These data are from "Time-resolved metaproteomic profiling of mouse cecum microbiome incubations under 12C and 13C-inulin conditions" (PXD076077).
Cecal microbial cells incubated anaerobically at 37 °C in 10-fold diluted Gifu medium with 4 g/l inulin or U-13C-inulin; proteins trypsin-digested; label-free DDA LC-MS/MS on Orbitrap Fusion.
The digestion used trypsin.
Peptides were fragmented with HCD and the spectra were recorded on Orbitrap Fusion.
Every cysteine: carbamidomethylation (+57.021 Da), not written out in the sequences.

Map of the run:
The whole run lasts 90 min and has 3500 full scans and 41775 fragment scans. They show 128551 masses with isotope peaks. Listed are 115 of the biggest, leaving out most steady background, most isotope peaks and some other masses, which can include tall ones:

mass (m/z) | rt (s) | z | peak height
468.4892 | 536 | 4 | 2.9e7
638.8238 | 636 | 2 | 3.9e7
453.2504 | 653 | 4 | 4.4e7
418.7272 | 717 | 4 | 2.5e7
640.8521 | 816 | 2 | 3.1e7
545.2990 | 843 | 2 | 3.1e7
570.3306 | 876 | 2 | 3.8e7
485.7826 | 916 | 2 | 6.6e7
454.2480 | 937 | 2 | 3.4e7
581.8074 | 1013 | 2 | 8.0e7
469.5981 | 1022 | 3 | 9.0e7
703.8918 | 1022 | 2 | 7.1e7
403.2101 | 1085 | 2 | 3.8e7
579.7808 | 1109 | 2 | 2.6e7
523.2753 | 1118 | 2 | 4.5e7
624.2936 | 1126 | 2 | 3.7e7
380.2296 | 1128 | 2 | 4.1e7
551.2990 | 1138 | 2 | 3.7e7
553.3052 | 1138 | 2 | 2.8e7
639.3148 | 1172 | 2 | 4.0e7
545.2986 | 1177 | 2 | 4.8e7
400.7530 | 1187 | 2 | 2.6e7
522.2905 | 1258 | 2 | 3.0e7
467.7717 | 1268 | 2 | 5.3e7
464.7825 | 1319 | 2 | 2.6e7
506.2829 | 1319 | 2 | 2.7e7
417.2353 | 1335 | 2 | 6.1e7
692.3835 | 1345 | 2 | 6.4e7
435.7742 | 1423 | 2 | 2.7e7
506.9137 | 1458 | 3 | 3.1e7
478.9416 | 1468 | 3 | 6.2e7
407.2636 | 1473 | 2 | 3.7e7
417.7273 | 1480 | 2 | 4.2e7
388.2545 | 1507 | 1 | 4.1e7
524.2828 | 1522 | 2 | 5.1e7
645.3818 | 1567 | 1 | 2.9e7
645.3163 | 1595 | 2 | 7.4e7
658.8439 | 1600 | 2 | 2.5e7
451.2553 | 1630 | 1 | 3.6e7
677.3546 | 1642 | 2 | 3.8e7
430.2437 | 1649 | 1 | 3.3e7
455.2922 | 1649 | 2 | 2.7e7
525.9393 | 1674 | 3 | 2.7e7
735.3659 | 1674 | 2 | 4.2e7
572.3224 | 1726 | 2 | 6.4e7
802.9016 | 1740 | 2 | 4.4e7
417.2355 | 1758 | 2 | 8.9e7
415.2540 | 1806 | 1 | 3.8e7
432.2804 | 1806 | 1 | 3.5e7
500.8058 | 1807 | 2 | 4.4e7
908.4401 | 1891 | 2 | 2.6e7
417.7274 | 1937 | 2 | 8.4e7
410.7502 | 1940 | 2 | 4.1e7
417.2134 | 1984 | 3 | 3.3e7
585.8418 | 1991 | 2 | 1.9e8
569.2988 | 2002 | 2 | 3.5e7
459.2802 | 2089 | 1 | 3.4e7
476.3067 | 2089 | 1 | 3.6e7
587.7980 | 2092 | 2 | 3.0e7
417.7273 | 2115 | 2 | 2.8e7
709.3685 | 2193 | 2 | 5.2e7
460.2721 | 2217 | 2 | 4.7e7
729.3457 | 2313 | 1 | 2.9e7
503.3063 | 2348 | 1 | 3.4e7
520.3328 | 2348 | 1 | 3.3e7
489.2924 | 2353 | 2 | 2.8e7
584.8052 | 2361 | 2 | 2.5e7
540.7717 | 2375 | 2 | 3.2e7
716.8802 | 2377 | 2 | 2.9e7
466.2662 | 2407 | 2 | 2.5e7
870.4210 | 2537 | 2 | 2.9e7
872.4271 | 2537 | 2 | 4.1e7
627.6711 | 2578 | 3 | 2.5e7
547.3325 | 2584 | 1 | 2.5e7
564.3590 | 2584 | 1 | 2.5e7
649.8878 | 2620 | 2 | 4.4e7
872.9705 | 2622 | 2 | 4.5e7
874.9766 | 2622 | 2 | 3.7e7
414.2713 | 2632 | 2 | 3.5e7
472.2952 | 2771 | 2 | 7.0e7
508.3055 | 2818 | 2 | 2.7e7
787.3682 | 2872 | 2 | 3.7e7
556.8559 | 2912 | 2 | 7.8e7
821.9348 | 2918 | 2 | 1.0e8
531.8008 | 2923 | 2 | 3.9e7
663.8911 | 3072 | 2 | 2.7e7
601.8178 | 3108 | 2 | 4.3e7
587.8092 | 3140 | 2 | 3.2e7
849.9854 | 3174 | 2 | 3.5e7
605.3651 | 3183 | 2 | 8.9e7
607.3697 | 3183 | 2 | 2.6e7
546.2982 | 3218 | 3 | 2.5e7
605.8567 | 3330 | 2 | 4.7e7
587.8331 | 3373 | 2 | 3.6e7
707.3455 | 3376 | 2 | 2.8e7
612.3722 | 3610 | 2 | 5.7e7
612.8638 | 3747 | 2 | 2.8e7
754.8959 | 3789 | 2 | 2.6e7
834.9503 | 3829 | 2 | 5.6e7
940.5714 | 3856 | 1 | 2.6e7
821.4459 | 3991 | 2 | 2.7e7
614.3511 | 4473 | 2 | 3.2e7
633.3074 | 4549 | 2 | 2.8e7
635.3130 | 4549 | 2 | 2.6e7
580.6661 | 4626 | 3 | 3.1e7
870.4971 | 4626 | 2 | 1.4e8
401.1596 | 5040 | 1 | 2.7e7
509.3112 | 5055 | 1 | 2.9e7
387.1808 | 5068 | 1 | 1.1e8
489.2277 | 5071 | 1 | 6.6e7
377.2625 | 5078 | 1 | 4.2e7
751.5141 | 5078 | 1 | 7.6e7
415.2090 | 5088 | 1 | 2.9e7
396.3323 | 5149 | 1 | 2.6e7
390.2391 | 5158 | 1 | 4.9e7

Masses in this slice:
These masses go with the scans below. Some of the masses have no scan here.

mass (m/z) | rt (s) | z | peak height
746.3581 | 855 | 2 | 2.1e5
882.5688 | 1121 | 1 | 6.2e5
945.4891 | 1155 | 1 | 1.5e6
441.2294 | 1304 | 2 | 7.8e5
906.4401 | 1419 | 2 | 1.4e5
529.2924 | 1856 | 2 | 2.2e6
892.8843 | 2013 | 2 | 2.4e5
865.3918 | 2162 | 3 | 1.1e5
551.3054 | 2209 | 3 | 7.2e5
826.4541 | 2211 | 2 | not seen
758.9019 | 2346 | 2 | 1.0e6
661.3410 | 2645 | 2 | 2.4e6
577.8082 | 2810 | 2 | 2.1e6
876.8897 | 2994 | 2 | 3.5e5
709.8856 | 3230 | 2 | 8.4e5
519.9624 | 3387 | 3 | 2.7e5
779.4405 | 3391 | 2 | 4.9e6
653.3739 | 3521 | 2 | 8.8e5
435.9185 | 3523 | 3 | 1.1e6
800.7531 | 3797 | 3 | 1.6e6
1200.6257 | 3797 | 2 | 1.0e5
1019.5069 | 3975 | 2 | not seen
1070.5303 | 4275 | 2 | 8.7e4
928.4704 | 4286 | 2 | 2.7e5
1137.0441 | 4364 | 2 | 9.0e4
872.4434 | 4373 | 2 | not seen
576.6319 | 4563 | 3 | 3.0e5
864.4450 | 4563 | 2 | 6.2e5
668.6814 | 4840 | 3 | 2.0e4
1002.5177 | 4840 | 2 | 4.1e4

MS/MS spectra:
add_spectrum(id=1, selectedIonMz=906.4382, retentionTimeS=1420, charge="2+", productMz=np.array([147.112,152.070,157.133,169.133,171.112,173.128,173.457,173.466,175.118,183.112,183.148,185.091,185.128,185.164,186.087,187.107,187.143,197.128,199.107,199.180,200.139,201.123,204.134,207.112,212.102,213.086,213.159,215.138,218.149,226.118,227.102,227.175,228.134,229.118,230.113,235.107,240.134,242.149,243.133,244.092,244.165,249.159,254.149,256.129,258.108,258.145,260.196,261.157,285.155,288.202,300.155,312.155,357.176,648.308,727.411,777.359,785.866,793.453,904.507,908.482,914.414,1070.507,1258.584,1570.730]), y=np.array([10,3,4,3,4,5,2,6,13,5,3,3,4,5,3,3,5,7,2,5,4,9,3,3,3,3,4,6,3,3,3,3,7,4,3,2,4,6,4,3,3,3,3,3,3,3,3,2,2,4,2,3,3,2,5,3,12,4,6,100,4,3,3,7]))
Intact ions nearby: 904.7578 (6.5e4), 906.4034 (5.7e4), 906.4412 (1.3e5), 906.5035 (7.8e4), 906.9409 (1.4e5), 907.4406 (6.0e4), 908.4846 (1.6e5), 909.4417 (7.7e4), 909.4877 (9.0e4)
Peptide: AAVPSGASTGVHEACELR
P(correct): 0.90
Explained peaks: y1 at 175.118; y2 at 288.202; y5 at 648.308; y6 at 777.359; y7 at 914.414; y9 at 1070.507; y11 at 1258.584; y15 at 1570.730; y15 2+ at 785.866; b3 at 242.149

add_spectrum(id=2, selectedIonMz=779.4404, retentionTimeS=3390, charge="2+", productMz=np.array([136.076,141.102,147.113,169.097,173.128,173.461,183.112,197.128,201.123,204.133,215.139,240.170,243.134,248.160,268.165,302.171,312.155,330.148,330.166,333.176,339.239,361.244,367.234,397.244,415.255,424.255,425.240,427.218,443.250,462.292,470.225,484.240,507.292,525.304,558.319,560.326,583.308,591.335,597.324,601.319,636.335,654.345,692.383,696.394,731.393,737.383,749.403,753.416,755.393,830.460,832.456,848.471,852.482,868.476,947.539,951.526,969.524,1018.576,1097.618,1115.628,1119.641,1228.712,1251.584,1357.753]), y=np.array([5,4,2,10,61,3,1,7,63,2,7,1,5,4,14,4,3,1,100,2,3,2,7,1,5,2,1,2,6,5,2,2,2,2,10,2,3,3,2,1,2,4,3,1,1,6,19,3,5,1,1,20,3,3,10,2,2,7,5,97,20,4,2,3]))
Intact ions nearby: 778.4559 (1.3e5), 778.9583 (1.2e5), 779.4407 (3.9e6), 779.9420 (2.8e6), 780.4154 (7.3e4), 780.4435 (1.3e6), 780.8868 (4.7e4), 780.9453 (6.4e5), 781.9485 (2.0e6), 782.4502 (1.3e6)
Peptide: SLEIPAVVGTETITK
P(correct): 0.99
Explained peaks: y1 at 147.113; y2 at 248.160; y3 at 361.244; y4 at 462.292; y5 at 591.335; y6 at 692.383; y7 at 749.403; y8 at 848.471; y9 at 947.539; y10 at 1018.576; y11 at 1115.628; y11 2+ at 558.319; y12 at 1228.712; y13 at 1357.753; b2 at 201.123; b3 at 330.166; b4 at 443.250; y7-H2O at 731.393; y8-H2O at 830.460; y11-H2O at 1097.618; b2-H2O at 183.112; b3-H2O at 312.155; b4-H2O at 425.240; a2 at 173.128; a3 at 302.171; a4 at 415.255; int. PA-CO at 141.102; int. PA at 169.097; int. TI-H2O at 197.128; int. TI at 215.139; int. LE at 243.134; int. PAV at 268.165; int. PAVV at 367.234; int. PAVVG at 424.255; int. PAVVGT at 525.304

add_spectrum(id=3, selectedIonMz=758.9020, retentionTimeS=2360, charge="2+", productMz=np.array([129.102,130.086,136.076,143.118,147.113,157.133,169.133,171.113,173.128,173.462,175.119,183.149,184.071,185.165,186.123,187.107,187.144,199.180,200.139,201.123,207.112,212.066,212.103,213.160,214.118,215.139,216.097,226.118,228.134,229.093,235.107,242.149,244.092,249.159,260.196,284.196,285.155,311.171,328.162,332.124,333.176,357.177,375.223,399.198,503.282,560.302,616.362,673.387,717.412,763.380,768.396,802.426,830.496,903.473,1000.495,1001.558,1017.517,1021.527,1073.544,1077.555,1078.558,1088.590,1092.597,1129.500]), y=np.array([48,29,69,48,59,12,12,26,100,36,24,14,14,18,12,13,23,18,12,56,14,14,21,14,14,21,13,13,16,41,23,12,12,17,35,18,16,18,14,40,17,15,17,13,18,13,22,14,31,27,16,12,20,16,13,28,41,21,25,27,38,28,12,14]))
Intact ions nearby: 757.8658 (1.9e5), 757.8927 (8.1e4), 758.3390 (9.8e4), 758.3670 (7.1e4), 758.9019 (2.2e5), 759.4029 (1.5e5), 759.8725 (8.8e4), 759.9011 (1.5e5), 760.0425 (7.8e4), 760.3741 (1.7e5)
Peptide: SLNNSGNLTLQDIK
P(correct): 0.99
Explained peaks: y1 at 147.113; y2 at 260.196; y3 at 375.223; y4 at 503.282; y5 at 616.362; y6 at 717.412; y7 at 830.496; y9 at 1001.558; y10 at 1088.590; b2 at 201.123; y1-H2O at 129.102; y1-NH3 at 130.086; a2 at 173.128; int. GNL at 285.155; int. LQD at 357.177

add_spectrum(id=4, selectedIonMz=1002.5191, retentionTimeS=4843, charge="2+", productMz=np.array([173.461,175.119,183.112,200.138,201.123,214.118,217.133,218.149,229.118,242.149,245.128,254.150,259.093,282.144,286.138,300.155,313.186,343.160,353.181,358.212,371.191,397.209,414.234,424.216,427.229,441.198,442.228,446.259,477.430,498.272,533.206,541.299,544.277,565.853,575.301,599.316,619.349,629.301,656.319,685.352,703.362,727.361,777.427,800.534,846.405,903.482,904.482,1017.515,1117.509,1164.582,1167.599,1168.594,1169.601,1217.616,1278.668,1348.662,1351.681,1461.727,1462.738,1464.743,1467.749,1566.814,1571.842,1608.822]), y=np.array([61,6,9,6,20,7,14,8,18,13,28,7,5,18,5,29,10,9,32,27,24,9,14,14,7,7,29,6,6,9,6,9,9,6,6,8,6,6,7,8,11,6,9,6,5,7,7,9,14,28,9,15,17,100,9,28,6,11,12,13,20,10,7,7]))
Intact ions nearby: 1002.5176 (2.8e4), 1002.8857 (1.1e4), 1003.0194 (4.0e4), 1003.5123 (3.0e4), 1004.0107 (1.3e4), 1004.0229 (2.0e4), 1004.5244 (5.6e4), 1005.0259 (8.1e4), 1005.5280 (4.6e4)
Peptide: EVAAAVDAIFNSIQEDLAK
P(correct): 0.99
Explained peaks: y2 at 218.149; y4 at 446.259; y5 at 575.301; y6 at 703.362; y8 at 903.482; y9 at 1017.515; y10 at 1164.582; b2 at 229.118; b3 at 300.155; b4 at 371.191; b5 at 442.228; b6 at 541.299; b7 at 656.319; b8 at 727.361; y2-H2O at 200.138; y6-H2O at 685.352; b3-H2O at 282.144; b4-H2O at 353.181; b5-H2O at 424.216; a2 at 201.123; a5 at 414.234; int. AAA at 214.118; int. VAA at 242.149; int. AVD at 286.138; int. VAAA at 313.186; y8 iso1 at 904.482

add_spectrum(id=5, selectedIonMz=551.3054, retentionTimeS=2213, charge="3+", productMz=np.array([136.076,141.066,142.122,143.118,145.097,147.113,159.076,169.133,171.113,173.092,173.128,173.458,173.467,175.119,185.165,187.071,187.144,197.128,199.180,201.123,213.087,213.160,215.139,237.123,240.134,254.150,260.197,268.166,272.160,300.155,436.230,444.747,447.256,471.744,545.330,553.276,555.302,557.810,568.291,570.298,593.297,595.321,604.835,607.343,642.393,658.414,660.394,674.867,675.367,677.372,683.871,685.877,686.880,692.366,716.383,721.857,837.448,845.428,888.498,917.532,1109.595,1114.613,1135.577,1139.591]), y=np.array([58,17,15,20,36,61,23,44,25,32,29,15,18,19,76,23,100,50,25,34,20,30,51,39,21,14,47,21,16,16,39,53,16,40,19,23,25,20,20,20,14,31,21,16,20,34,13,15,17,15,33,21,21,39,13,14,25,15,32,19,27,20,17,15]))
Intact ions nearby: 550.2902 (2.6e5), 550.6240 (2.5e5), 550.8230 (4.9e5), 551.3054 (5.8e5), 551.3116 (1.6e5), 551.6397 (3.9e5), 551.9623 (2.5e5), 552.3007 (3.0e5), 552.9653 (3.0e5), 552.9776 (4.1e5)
Peptide: ATIGTVGNDEHALIIK
P(correct): 0.90
Explained peaks: y1 at 147.113; y2 at 260.197; y3 2+ at 187.144; y10 at 1109.595; y10 2+ at 555.302; y11 2+ at 604.835; y13 2+ at 683.871; b2 at 173.092; y13-H2O 2+ at 674.867; b3-H2O at 268.166; a2 at 145.097; int. TIG-H2O at 254.150; int. TIG at 272.160; y13-H2O 2+ iso1 at 675.367

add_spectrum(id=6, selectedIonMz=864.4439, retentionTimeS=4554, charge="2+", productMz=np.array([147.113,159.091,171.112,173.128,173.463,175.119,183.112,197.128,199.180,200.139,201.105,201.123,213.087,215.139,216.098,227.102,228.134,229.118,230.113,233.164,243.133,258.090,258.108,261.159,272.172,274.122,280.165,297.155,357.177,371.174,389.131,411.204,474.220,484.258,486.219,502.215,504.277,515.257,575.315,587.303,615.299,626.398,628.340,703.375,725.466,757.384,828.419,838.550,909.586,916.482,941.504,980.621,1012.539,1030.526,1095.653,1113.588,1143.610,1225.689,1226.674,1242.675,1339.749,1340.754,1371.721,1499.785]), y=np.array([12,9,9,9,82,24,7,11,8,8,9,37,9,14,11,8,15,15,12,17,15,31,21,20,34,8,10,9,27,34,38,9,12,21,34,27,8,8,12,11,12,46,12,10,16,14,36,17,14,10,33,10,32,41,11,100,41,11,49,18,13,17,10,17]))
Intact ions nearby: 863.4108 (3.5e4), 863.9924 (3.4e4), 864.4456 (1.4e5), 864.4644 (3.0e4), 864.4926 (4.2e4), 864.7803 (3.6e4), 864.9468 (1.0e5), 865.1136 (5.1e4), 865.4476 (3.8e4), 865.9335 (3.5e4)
Peptide: MPCLITALGE[+14.0157]LNEPR
P(correct): 0.70
Explained peaks: y1 at 175.119; y2 at 272.172; y4 at 515.257; y5 at 628.340; y7 at 828.419; y8 at 941.504; y9 at 1012.539; y10 at 1113.588; y11 at 1226.674; y12 at 1339.749; y13 at 1499.785; b3 at 389.131; b4 at 502.215; b5 at 615.299; a2 at 201.105; a4 at 474.220; a5 at 587.303; int. LNE at 357.177; int. PCL at 371.174; int. PCLI at 484.258; y12 iso1 at 1340.754

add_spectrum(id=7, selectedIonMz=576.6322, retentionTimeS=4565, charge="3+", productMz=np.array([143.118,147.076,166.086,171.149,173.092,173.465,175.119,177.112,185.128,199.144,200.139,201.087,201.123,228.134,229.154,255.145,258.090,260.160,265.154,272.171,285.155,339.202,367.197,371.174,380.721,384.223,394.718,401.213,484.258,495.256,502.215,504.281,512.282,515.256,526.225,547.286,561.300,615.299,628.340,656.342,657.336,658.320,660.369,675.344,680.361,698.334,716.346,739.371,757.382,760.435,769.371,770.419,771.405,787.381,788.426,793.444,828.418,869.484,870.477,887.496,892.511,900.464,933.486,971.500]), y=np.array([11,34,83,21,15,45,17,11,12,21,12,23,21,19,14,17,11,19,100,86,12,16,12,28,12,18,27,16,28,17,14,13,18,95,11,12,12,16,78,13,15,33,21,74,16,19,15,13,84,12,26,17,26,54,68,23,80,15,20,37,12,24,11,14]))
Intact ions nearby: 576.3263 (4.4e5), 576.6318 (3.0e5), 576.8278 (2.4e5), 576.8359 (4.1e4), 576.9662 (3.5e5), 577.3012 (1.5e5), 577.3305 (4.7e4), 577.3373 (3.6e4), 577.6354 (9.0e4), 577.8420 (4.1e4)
Peptide: MPCLITALGE[+14.0157]LNEPR
P(correct): 0.55
Explained peaks: y1 at 175.119; y2 at 272.171; y3 at 401.213; y4 at 515.256; y5 at 628.340; y6 at 771.405; y7 at 828.418; b4 at 502.215; b5 at 615.299; b6 at 716.346; b7 at 787.381; b8 at 900.464; y2-NH3 at 255.145; b6-H2O at 698.334; b7-H2O at 769.371; int. PCL at 371.174; int. PCLI at 484.258; int. PCLITA at 656.342

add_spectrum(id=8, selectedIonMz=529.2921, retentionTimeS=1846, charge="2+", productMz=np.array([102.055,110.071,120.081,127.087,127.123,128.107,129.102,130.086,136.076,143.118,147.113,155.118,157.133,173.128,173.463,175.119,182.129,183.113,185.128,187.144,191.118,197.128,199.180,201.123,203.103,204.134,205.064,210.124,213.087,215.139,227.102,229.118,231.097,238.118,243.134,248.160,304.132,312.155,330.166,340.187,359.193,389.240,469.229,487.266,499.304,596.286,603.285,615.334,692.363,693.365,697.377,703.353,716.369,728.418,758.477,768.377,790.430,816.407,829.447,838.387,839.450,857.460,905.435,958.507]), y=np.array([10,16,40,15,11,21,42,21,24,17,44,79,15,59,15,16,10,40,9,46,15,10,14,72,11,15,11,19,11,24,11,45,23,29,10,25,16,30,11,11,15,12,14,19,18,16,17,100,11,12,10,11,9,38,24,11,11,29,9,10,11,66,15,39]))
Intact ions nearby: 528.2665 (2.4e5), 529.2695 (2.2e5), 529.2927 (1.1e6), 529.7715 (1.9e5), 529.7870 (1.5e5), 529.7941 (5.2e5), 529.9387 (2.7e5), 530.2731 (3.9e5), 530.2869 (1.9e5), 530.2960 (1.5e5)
Peptide: VTELPELEK
P(correct): 0.50
Alternative assignments: VTELPEIEK, probability 0.50
The I/L forms fit the peaks equally well.
Explained peaks (first sequence): y1 at 147.113; y3 at 389.240; y5 at 615.334; y6 at 728.418; y7 at 857.460; y8 at 958.507; b2 at 201.123; b3 at 330.166; y1-H2O at 129.102; y1-NH3 at 130.086; y7-H2O at 839.450; b2-H2O at 183.113; b3-H2O at 312.155; a2 at 173.128; int. ELP at 340.187; int. ELPE at 469.229; imm E at 102.055

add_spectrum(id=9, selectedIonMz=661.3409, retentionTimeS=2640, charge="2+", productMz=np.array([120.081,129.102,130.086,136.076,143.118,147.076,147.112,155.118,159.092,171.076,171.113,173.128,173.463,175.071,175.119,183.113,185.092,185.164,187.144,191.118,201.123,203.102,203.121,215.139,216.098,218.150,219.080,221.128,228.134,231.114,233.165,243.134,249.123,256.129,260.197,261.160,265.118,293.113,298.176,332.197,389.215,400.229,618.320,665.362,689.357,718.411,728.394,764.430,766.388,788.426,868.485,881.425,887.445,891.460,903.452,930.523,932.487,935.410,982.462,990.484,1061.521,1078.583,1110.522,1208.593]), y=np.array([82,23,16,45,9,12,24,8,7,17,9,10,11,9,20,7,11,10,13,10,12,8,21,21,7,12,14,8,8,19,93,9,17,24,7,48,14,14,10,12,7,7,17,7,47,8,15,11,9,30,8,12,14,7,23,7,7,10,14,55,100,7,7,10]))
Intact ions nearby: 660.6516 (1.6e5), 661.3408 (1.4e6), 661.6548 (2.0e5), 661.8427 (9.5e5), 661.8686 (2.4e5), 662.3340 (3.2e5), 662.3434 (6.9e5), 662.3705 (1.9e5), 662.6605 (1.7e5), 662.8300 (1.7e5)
Peptide: LFASDVANEVTR
P(correct): 0.99
Explained peaks: y1 at 175.119; y5 at 618.320; y6 at 689.357; y7 at 788.426; y8 at 903.452; y9 at 990.484; y10 at 1061.521; y11 at 1208.593; b2 at 261.160; b3 at 332.197; a2 at 233.165; int. VA-CO at 143.118; int. VA at 171.113; int. VT-CO at 173.128; int. VT-H2O at 183.113; int. VT at 201.123; imm F at 120.081

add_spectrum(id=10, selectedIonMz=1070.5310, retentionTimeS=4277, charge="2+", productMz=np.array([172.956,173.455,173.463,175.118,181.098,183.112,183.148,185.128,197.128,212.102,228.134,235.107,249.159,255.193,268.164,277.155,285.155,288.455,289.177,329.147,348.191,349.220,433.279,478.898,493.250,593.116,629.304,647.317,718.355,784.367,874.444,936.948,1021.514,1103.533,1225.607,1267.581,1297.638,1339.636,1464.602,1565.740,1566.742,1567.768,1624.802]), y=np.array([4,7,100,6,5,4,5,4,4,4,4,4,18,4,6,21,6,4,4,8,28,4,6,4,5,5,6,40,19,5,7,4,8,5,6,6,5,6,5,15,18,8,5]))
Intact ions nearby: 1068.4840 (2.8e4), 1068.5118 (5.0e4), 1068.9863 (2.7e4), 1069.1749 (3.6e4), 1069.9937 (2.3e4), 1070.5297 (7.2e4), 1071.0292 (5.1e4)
Peptide: LYAINPENGFFGVAPGTNMK
P(correct): 0.99
Explained peaks: y6 at 647.317; y7 at 718.355; y9 at 874.444; y10 at 1021.514; y12 at 1225.607; y13 at 1339.636; y15 at 1565.740; b2 at 277.155; b3 at 348.191; y6-H2O at 629.304; a2 at 249.159; int. AI at 185.128; int. NP at 212.102; int. IN at 228.134; int. YA at 235.107; int. VAP at 268.164; y15 iso1 at 1566.742

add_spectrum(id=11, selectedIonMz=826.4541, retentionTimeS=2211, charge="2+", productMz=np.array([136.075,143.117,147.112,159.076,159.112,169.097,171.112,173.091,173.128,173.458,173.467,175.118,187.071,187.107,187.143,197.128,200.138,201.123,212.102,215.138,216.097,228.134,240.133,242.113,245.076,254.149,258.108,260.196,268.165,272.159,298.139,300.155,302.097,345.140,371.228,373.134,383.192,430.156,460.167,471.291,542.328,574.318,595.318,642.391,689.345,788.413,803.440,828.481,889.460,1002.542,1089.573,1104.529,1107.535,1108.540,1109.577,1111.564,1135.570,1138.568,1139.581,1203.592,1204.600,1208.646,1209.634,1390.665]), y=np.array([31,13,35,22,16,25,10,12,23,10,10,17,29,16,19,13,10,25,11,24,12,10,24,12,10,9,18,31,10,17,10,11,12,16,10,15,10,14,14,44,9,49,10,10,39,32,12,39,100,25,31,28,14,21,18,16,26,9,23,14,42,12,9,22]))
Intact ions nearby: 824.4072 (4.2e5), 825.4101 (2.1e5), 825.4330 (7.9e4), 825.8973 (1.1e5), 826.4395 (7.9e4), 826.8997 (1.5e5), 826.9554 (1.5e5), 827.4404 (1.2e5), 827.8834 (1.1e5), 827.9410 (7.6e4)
Same neutral mass as scan 5, at another charge and at about the same time. Shared peaks include that scan's b2, y1 and y2.
Peptide: ATIGTVGNDEHALIIK
P(correct): 0.90
Explained peaks: y1 at 147.112; y2 at 260.196; b2 at 173.091; b3-H2O at 268.165
Looks chimeric with: GESTAVGDEGGFAPNLK [z=2] - b2 at 187.071; y4 at 471.291; y5 at 542.328; y8 at 803.440; y11 at 1104.529; y12 at 1203.592

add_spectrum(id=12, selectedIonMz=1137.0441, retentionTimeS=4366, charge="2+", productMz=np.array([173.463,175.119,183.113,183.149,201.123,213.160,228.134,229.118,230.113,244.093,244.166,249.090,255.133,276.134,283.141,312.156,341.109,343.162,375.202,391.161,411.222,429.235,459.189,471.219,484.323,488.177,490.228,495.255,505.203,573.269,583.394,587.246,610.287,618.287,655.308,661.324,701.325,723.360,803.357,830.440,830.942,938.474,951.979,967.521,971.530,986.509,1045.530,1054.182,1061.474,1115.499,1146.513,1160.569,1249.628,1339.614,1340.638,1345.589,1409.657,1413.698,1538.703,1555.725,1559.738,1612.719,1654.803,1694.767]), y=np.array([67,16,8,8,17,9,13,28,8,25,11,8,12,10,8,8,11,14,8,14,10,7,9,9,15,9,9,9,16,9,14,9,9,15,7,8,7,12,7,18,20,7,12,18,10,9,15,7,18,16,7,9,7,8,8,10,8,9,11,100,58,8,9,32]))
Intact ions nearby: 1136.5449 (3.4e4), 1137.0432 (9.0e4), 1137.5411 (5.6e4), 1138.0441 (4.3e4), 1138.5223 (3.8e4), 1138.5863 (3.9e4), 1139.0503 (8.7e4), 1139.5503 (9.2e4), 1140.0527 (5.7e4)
Peptide: LNDQFVPLTEYNDLDSFNK with an M+1 precursor
P(correct): 0.99
Explained peaks: y4 at 495.255; y5 at 610.287; y6 at 723.360; y9 at 1115.499; y11 at 1345.589; y13 at 1555.725; y14 at 1654.803; b2 at 228.134; b3 at 343.162; b4 at 471.219; b5 at 618.287; y13-NH3 at 1538.703; int. QFV at 375.202; int. DQF at 391.161; int. DQFV at 490.228; int. NDQF at 505.203

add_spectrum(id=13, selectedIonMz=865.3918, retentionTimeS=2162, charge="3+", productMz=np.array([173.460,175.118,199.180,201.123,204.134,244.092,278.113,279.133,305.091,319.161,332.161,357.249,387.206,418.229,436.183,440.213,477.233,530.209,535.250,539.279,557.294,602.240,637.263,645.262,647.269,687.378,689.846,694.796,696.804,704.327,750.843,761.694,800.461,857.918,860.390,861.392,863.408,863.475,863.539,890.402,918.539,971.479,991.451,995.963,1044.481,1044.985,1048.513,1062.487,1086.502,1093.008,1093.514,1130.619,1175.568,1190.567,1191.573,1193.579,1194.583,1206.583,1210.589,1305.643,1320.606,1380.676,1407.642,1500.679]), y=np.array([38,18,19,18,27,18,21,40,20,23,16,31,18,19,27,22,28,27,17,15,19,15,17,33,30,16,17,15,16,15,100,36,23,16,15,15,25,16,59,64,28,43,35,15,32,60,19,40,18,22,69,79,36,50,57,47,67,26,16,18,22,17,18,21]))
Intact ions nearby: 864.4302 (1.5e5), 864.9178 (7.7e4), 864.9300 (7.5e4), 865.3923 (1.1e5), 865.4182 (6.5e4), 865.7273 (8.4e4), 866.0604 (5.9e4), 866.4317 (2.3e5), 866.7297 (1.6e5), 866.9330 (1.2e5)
Peptide: YDSTHGTFNHEVSATDDSIVVDGK
P(correct): 0.90
Explained peaks: y2 at 204.134; y3 at 319.161; y4 at 418.229; y10 at 1048.513; y12 at 1206.583; y13 at 1305.643; y19 2+ at 995.963; b11 2+ at 645.262; b12 2+ at 694.796

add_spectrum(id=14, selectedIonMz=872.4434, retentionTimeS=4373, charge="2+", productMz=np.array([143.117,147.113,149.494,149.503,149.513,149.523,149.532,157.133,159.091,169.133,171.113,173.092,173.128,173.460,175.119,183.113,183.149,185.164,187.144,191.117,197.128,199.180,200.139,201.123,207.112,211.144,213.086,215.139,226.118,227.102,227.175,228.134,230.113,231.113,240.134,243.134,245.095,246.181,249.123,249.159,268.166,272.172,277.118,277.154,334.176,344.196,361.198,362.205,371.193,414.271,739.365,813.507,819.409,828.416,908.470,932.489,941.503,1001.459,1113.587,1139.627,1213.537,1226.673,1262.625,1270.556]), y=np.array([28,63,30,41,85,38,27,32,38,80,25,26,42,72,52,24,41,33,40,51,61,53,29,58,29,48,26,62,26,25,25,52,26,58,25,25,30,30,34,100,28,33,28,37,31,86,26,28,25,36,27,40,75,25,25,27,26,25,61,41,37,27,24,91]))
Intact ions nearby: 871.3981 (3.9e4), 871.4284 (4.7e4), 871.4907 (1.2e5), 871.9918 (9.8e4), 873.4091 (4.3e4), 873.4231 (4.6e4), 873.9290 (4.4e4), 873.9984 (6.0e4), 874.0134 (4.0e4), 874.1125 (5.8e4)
Peptide: M[+15.9949]PCLITALGE[+14.0157]LNEPR
P(correct): 0.20
Alternative assignments: M[+15.9949]PCLITALGELNE[+14.0157]PR, probability 0.20
These differ only in where the modification sits.
Explained peaks (first sequence): y1 at 175.119; y2 at 272.172; y7 at 828.416; y8 at 941.503; y10 at 1113.587; y11 at 1226.673; b2 at 245.095

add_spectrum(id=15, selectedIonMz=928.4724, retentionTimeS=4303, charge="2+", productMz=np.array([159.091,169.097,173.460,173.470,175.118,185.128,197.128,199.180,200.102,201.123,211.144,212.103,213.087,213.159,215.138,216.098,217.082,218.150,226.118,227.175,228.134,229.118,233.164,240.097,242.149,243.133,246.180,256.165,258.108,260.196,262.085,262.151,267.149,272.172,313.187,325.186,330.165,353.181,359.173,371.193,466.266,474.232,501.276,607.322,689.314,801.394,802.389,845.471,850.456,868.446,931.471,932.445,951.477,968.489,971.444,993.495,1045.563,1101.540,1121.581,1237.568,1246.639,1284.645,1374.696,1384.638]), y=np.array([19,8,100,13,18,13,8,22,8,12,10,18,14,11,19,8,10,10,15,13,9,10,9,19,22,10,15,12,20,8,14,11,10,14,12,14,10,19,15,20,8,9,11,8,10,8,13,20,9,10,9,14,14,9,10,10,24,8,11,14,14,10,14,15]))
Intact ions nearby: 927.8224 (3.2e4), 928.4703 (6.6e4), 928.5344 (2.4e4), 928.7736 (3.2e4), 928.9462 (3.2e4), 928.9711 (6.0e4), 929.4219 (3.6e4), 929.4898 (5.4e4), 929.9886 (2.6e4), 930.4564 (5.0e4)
Peptide: no peptide assigned

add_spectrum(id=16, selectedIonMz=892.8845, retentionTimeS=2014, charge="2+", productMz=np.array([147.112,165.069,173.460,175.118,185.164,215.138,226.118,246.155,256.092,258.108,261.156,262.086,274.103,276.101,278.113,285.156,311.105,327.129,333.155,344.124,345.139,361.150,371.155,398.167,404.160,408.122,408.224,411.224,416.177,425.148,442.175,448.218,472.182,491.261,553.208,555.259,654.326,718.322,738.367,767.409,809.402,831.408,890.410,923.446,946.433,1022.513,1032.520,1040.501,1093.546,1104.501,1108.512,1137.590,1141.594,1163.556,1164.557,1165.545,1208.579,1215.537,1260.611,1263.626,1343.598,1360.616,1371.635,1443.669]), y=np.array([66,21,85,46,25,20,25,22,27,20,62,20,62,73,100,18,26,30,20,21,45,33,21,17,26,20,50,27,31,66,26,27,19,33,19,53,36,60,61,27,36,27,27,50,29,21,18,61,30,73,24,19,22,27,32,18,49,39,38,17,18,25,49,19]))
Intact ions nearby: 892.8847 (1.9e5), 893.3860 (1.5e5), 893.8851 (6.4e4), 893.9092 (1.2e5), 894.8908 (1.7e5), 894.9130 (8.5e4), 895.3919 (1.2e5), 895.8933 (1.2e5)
Peptide: YNM[+15.9949]QQGTDIYM[+15.9949]FNK
P(correct): 0.99
Explained peaks: y1 at 147.112; y2 at 261.156; y3 at 408.224; y4 at 555.259; y5 at 718.322; y6 at 831.408; y7 at 946.433; y9 at 1104.501; y11 at 1360.616; b2 at 278.113; b3 at 425.148; b4 at 553.208; y4-CH4SO at 491.261; y5-CH4SO at 654.326; y6-CH4SO at 767.409; y9-CH4SO at 1040.501; y10-NH3 at 1215.537; y11-NH3 at 1343.598; b3-CH4SO at 361.150; b3-NH3 at 408.122; int. GTD-H2O at 256.092; int. GTD at 274.103; int. M[+15.9949]QQ at 404.160

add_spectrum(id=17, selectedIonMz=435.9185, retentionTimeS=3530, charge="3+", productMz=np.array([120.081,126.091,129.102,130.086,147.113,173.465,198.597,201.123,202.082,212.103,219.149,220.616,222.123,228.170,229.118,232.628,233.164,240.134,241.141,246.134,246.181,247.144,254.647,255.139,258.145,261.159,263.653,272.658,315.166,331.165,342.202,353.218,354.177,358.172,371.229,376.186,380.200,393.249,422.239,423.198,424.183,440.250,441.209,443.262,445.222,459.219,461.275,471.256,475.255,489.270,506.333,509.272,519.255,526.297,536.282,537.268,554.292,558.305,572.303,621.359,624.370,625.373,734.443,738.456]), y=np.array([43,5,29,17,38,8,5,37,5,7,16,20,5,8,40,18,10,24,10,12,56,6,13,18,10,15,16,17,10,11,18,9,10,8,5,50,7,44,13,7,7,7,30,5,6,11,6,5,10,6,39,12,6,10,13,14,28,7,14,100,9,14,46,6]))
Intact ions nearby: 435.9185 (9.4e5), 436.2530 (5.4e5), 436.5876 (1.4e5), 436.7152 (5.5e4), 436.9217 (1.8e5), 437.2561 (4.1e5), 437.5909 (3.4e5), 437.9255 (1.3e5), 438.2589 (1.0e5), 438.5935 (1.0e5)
Peptide: EKNSLIDLFVK
P(correct): 0.99
Explained peaks: y1 at 147.113; y2 at 246.181; y3 at 393.249; y4 at 506.333; y5 at 621.359; y6 at 734.443; b2 at 258.145; b4 at 459.219; b5 at 572.303; y1-H2O at 129.102; y1-NH3 at 130.086; y2-H2O at 228.170; b2-H2O at 240.134; b3-H2O at 354.177; b4-H2O at 441.209; b5-H2O at 554.292; int. SL at 201.123; int. NS at 202.082; int. FV-CO at 219.149; int. ID at 229.118; int. LF-CO at 233.164; int. FV at 247.144; int. LF at 261.159; int. NSL at 315.166; int. LID at 342.202; int. DLF at 376.186; int. KNSL at 443.262; int. DLFV at 475.255; int. IDLF at 489.270; imm F at 120.081

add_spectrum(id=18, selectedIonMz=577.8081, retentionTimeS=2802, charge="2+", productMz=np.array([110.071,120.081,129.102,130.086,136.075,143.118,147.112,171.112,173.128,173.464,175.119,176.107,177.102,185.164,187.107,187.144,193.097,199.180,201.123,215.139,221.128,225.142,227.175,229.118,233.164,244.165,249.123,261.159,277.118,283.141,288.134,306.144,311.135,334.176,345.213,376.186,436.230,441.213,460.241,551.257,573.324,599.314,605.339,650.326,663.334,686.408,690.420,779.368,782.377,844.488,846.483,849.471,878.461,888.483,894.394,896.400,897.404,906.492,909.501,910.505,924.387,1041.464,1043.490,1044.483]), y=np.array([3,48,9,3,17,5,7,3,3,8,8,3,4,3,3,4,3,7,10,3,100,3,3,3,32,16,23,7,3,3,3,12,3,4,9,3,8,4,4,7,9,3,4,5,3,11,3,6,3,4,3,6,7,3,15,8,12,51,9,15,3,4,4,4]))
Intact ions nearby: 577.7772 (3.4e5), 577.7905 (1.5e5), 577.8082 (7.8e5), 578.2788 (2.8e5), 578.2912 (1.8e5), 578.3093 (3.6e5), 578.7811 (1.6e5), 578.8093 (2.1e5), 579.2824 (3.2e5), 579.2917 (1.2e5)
Peptide: TFGYILDTPK
P(correct): 0.99
Explained peaks: y1 at 147.112; y2 at 244.165; y3 at 345.213; y4 at 460.241; y5 at 573.324; y6 at 686.408; y7 at 849.471; y8 at 906.492; b2 at 249.123; b3 at 306.144; y1-H2O at 129.102; y1-NH3 at 130.086; y8-H2O at 888.483; b3-H2O at 288.134; a2 at 221.128; int. IL-CO at 199.180; int. LD-CO at 201.123; int. IL at 227.175; int. LD at 229.118; int. GYI at 334.176; imm F at 120.081; imm Y at 136.075

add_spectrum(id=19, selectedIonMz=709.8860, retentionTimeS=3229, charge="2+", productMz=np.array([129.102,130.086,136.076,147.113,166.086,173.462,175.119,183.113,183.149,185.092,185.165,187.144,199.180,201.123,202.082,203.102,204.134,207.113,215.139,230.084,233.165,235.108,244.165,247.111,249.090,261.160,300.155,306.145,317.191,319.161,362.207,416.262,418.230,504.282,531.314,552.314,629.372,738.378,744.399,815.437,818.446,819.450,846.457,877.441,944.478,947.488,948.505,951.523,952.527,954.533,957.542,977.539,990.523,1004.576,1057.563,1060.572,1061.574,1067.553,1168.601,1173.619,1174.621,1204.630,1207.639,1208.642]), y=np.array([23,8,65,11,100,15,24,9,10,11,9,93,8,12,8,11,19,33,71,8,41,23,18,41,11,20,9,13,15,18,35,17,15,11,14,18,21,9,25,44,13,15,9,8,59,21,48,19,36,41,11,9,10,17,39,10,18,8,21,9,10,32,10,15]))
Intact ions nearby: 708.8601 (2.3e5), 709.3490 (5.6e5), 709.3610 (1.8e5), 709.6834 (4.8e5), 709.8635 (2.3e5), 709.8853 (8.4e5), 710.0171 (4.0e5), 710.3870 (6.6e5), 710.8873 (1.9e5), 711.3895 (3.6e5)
Peptide: TLFLEADNVVAAR
P(correct): 0.99
Explained peaks: y1 at 175.119; y3 at 317.191; y4 at 416.262; y6 at 629.372; y7 at 744.399; y8 at 815.437; y9 at 944.478; y10 at 1057.563; y11 at 1204.630; b2 at 215.139; b3 at 362.207; b11 at 1173.619; a2 at 187.144; b11 iso1 at 1174.621

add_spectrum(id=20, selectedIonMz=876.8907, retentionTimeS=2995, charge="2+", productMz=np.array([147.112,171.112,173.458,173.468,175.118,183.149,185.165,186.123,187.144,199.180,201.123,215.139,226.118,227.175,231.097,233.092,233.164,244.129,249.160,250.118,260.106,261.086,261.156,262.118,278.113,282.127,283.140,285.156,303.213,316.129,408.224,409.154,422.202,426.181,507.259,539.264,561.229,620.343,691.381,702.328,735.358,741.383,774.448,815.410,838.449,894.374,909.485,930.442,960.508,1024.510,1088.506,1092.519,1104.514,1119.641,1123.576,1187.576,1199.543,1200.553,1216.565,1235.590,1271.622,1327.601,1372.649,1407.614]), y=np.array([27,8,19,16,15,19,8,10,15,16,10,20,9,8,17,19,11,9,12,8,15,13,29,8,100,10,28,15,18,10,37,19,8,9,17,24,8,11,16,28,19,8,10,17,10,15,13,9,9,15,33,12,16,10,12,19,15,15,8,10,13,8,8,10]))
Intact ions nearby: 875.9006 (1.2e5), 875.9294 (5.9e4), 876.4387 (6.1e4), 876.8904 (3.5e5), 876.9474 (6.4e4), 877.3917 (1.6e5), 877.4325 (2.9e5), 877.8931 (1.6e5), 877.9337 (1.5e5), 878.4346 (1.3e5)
Relative to scan 16, the neutral mass is about 31.99 Da lighter. The peaks in common include that scan's b2, y1, y2 and y3.
Peptide: YNMQQGTDIYMFNK
P(correct): 0.99
Explained peaks: y1 at 147.112; y2 at 261.156; y3 at 408.224; y4 at 539.264; y5 at 702.328; y6 at 815.410; y7 at 930.442; y9 at 1088.506; y10 at 1216.565; b2 at 278.113; b3 at 409.154; y2-NH3 at 244.129; y10-NH3 at 1199.543; y11-NH3 at 1327.601; b2-H2O at 260.106; b2-NH3 at 261.086; a2 at 250.118; y10-NH3 iso1 at 1200.553
Looks chimeric with: LGNPGQYDAFAINM[+15.9949]VK [z=2] - b2 at 171.112; b3 at 285.156; y4 at 507.259; y5 at 620.343; y6 at 691.381; y7 at 838.449; y8 at 909.485; y9 at 1024.510; y10 at 1187.576; y12 at 1372.649

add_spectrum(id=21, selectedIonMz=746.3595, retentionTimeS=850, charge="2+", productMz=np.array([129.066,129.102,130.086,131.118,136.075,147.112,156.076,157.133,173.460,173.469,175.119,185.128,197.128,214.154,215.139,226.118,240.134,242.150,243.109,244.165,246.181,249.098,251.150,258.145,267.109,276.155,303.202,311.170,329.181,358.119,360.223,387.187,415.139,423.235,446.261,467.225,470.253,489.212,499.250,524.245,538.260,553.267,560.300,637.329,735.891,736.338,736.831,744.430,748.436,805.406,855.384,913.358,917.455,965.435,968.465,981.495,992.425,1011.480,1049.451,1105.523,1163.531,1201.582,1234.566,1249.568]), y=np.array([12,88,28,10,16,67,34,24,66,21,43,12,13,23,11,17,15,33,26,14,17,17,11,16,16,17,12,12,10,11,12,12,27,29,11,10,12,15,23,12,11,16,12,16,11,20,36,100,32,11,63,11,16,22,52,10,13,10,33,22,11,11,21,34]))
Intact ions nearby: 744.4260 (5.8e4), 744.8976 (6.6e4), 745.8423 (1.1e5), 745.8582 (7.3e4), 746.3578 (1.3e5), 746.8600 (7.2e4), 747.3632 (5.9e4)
Peptide: KEEHLSTEDFTR
P(correct): 0.99
Explained peaks: y1 at 175.119; y3 at 423.235; y4 at 538.260; y7 at 855.384; y8 at 968.465; y9 at 1105.523; y9 2+ at 553.267; y10 at 1234.566; b2 at 258.145; b3 at 387.187; b4 at 524.245; b5 at 637.329; b2-H2O at 240.134; int. EHLS at 467.225

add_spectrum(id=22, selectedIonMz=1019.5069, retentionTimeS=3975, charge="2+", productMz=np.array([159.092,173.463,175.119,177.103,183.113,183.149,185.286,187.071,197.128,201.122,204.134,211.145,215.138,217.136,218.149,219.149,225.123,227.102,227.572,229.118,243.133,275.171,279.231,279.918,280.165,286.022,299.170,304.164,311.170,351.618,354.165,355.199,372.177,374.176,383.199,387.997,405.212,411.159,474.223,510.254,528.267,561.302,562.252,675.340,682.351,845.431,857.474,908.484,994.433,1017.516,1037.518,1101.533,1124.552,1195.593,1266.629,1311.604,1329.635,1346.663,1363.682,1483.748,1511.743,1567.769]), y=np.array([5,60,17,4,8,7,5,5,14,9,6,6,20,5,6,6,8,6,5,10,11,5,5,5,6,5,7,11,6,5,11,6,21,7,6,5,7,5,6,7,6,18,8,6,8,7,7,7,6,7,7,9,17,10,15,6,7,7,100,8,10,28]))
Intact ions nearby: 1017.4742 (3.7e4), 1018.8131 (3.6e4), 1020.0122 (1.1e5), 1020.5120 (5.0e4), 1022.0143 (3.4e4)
Peptide: EIEVGFPAASETEYQLVR
P(correct): 0.99
Explained peaks: y1 at 175.119; y7 at 908.484; y8 at 1037.518; y9 at 1124.552; y10 at 1195.593; y11 at 1266.629; y12 at 1363.682; y12 2+ at 682.351; y14 at 1567.769; b2 at 243.133; b3 at 372.177; b5 at 528.267; b6 at 675.340; y12-NH3 at 1346.663; b2-H2O at 225.123; b3-H2O at 354.165; b5-H2O at 510.254; a2 at 215.138; int. EV-CO at 201.122; int. EV at 229.118; int. VGF at 304.164; int. YQL at 405.212

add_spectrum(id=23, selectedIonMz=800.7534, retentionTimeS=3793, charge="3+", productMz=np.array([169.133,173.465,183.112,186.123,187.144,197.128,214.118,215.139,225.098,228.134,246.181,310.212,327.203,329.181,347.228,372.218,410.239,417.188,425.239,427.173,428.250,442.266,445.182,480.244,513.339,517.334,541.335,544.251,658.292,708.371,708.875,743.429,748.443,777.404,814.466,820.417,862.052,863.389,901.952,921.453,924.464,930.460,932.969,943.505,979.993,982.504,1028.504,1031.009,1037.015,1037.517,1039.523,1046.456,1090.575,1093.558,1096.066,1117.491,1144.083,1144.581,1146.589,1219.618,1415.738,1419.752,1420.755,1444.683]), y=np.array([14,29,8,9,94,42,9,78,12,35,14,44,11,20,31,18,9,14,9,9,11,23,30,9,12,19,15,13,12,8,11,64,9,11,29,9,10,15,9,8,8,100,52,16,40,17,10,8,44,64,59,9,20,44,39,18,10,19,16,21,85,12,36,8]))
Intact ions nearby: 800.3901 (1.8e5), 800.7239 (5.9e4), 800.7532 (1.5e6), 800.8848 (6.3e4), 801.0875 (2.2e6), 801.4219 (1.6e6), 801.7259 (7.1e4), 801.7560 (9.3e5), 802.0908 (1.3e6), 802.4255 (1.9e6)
Peptide: LTLNVGYSHPVEFEAPEGITVK
P(correct): 0.99
Explained peaks: y2 at 246.181; y3 at 347.228; y5 at 517.334; y7 at 743.429; y7 2+ at 372.218; y8 at 814.466; y9 at 943.505; y10 at 1090.575; y11 at 1219.618; y13 at 1415.738; y13 2+ at 708.371; y15 2+ at 820.417; y16 2+ at 901.952; y17 2+ at 930.460; y18 2+ at 979.993; y19 2+ at 1037.015; y20 2+ at 1093.558; y21 2+ at 1144.083; b2 at 215.139; b4 at 442.266; b5 at 541.335; y17-H2O 2+ at 921.453; y19-NH3 2+ at 1028.504; b2-H2O at 197.128; b3-H2O at 310.212; b4-NH3 at 425.239; a2 at 187.144; a5 at 513.339; int. NV-CO at 186.123; int. NV at 214.118; int. SH at 225.098; int. LN at 228.134; int. LNV at 327.203; int. TLN at 329.181; int. TLNV at 428.250; int. GYSH at 445.182; y13 2+ iso1 at 708.875; y19 2+ iso1 at 1037.517; y21 2+ iso1 at 1144.581

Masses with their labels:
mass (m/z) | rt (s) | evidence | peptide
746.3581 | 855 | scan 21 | KEEHLSTEDFTR
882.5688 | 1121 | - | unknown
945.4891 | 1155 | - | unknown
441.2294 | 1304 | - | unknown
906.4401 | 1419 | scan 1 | AAVPSGASTGVHEACELR
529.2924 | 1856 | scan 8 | VTELPELEK (I or L uncertain)
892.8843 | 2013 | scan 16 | YNM[+15.9949]QQGTDIYM[+15.9949]FNK
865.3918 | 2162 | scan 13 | YDSTHGTFNHEVSATDDSIVVDGK
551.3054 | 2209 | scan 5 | ATIGTVGNDEHALIIK
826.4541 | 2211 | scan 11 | ATIGTVGNDEHALIIK
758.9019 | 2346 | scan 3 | SLNNSGNLTLQDIK
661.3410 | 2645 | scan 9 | LFASDVANEVTR
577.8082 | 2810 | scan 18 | TFGYILDTPK
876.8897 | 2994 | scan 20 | YNMQQGTDIYMFNK
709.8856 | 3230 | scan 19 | TLFLEADNVVAAR
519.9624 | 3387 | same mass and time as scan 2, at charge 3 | SLEIPAVVGTETITK
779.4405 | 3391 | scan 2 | SLEIPAVVGTETITK
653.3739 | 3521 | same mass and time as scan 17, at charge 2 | EKNSLIDLFVK
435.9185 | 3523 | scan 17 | EKNSLIDLFVK
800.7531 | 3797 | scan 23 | LTLNVGYSHPVEFEAPEGITVK
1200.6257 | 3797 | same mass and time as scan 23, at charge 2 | LTLNVGYSHPVEFEAPEGITVK
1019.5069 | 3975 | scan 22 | EIEVGFPAASETEYQLVR
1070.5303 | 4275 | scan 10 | LYAINPENGFFGVAPGTNMK
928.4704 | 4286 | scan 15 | unknown
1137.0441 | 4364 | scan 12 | LNDQFVPLTEYNDLDSFNK with an M+1 precursor
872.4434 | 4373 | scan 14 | M[+15.9949]PCLITALGE[+14.0157]LNEPR (only a guess)
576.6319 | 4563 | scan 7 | MPCLITALGE[+14.0157]LNEPR (uncertain)
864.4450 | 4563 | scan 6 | MPCLITALGE[+14.0157]LNEPR (uncertain)
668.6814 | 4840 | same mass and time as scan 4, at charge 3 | EVAAAVDAIFNSIQEDLAK
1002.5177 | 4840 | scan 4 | EVAAAVDAIFNSIQEDLAK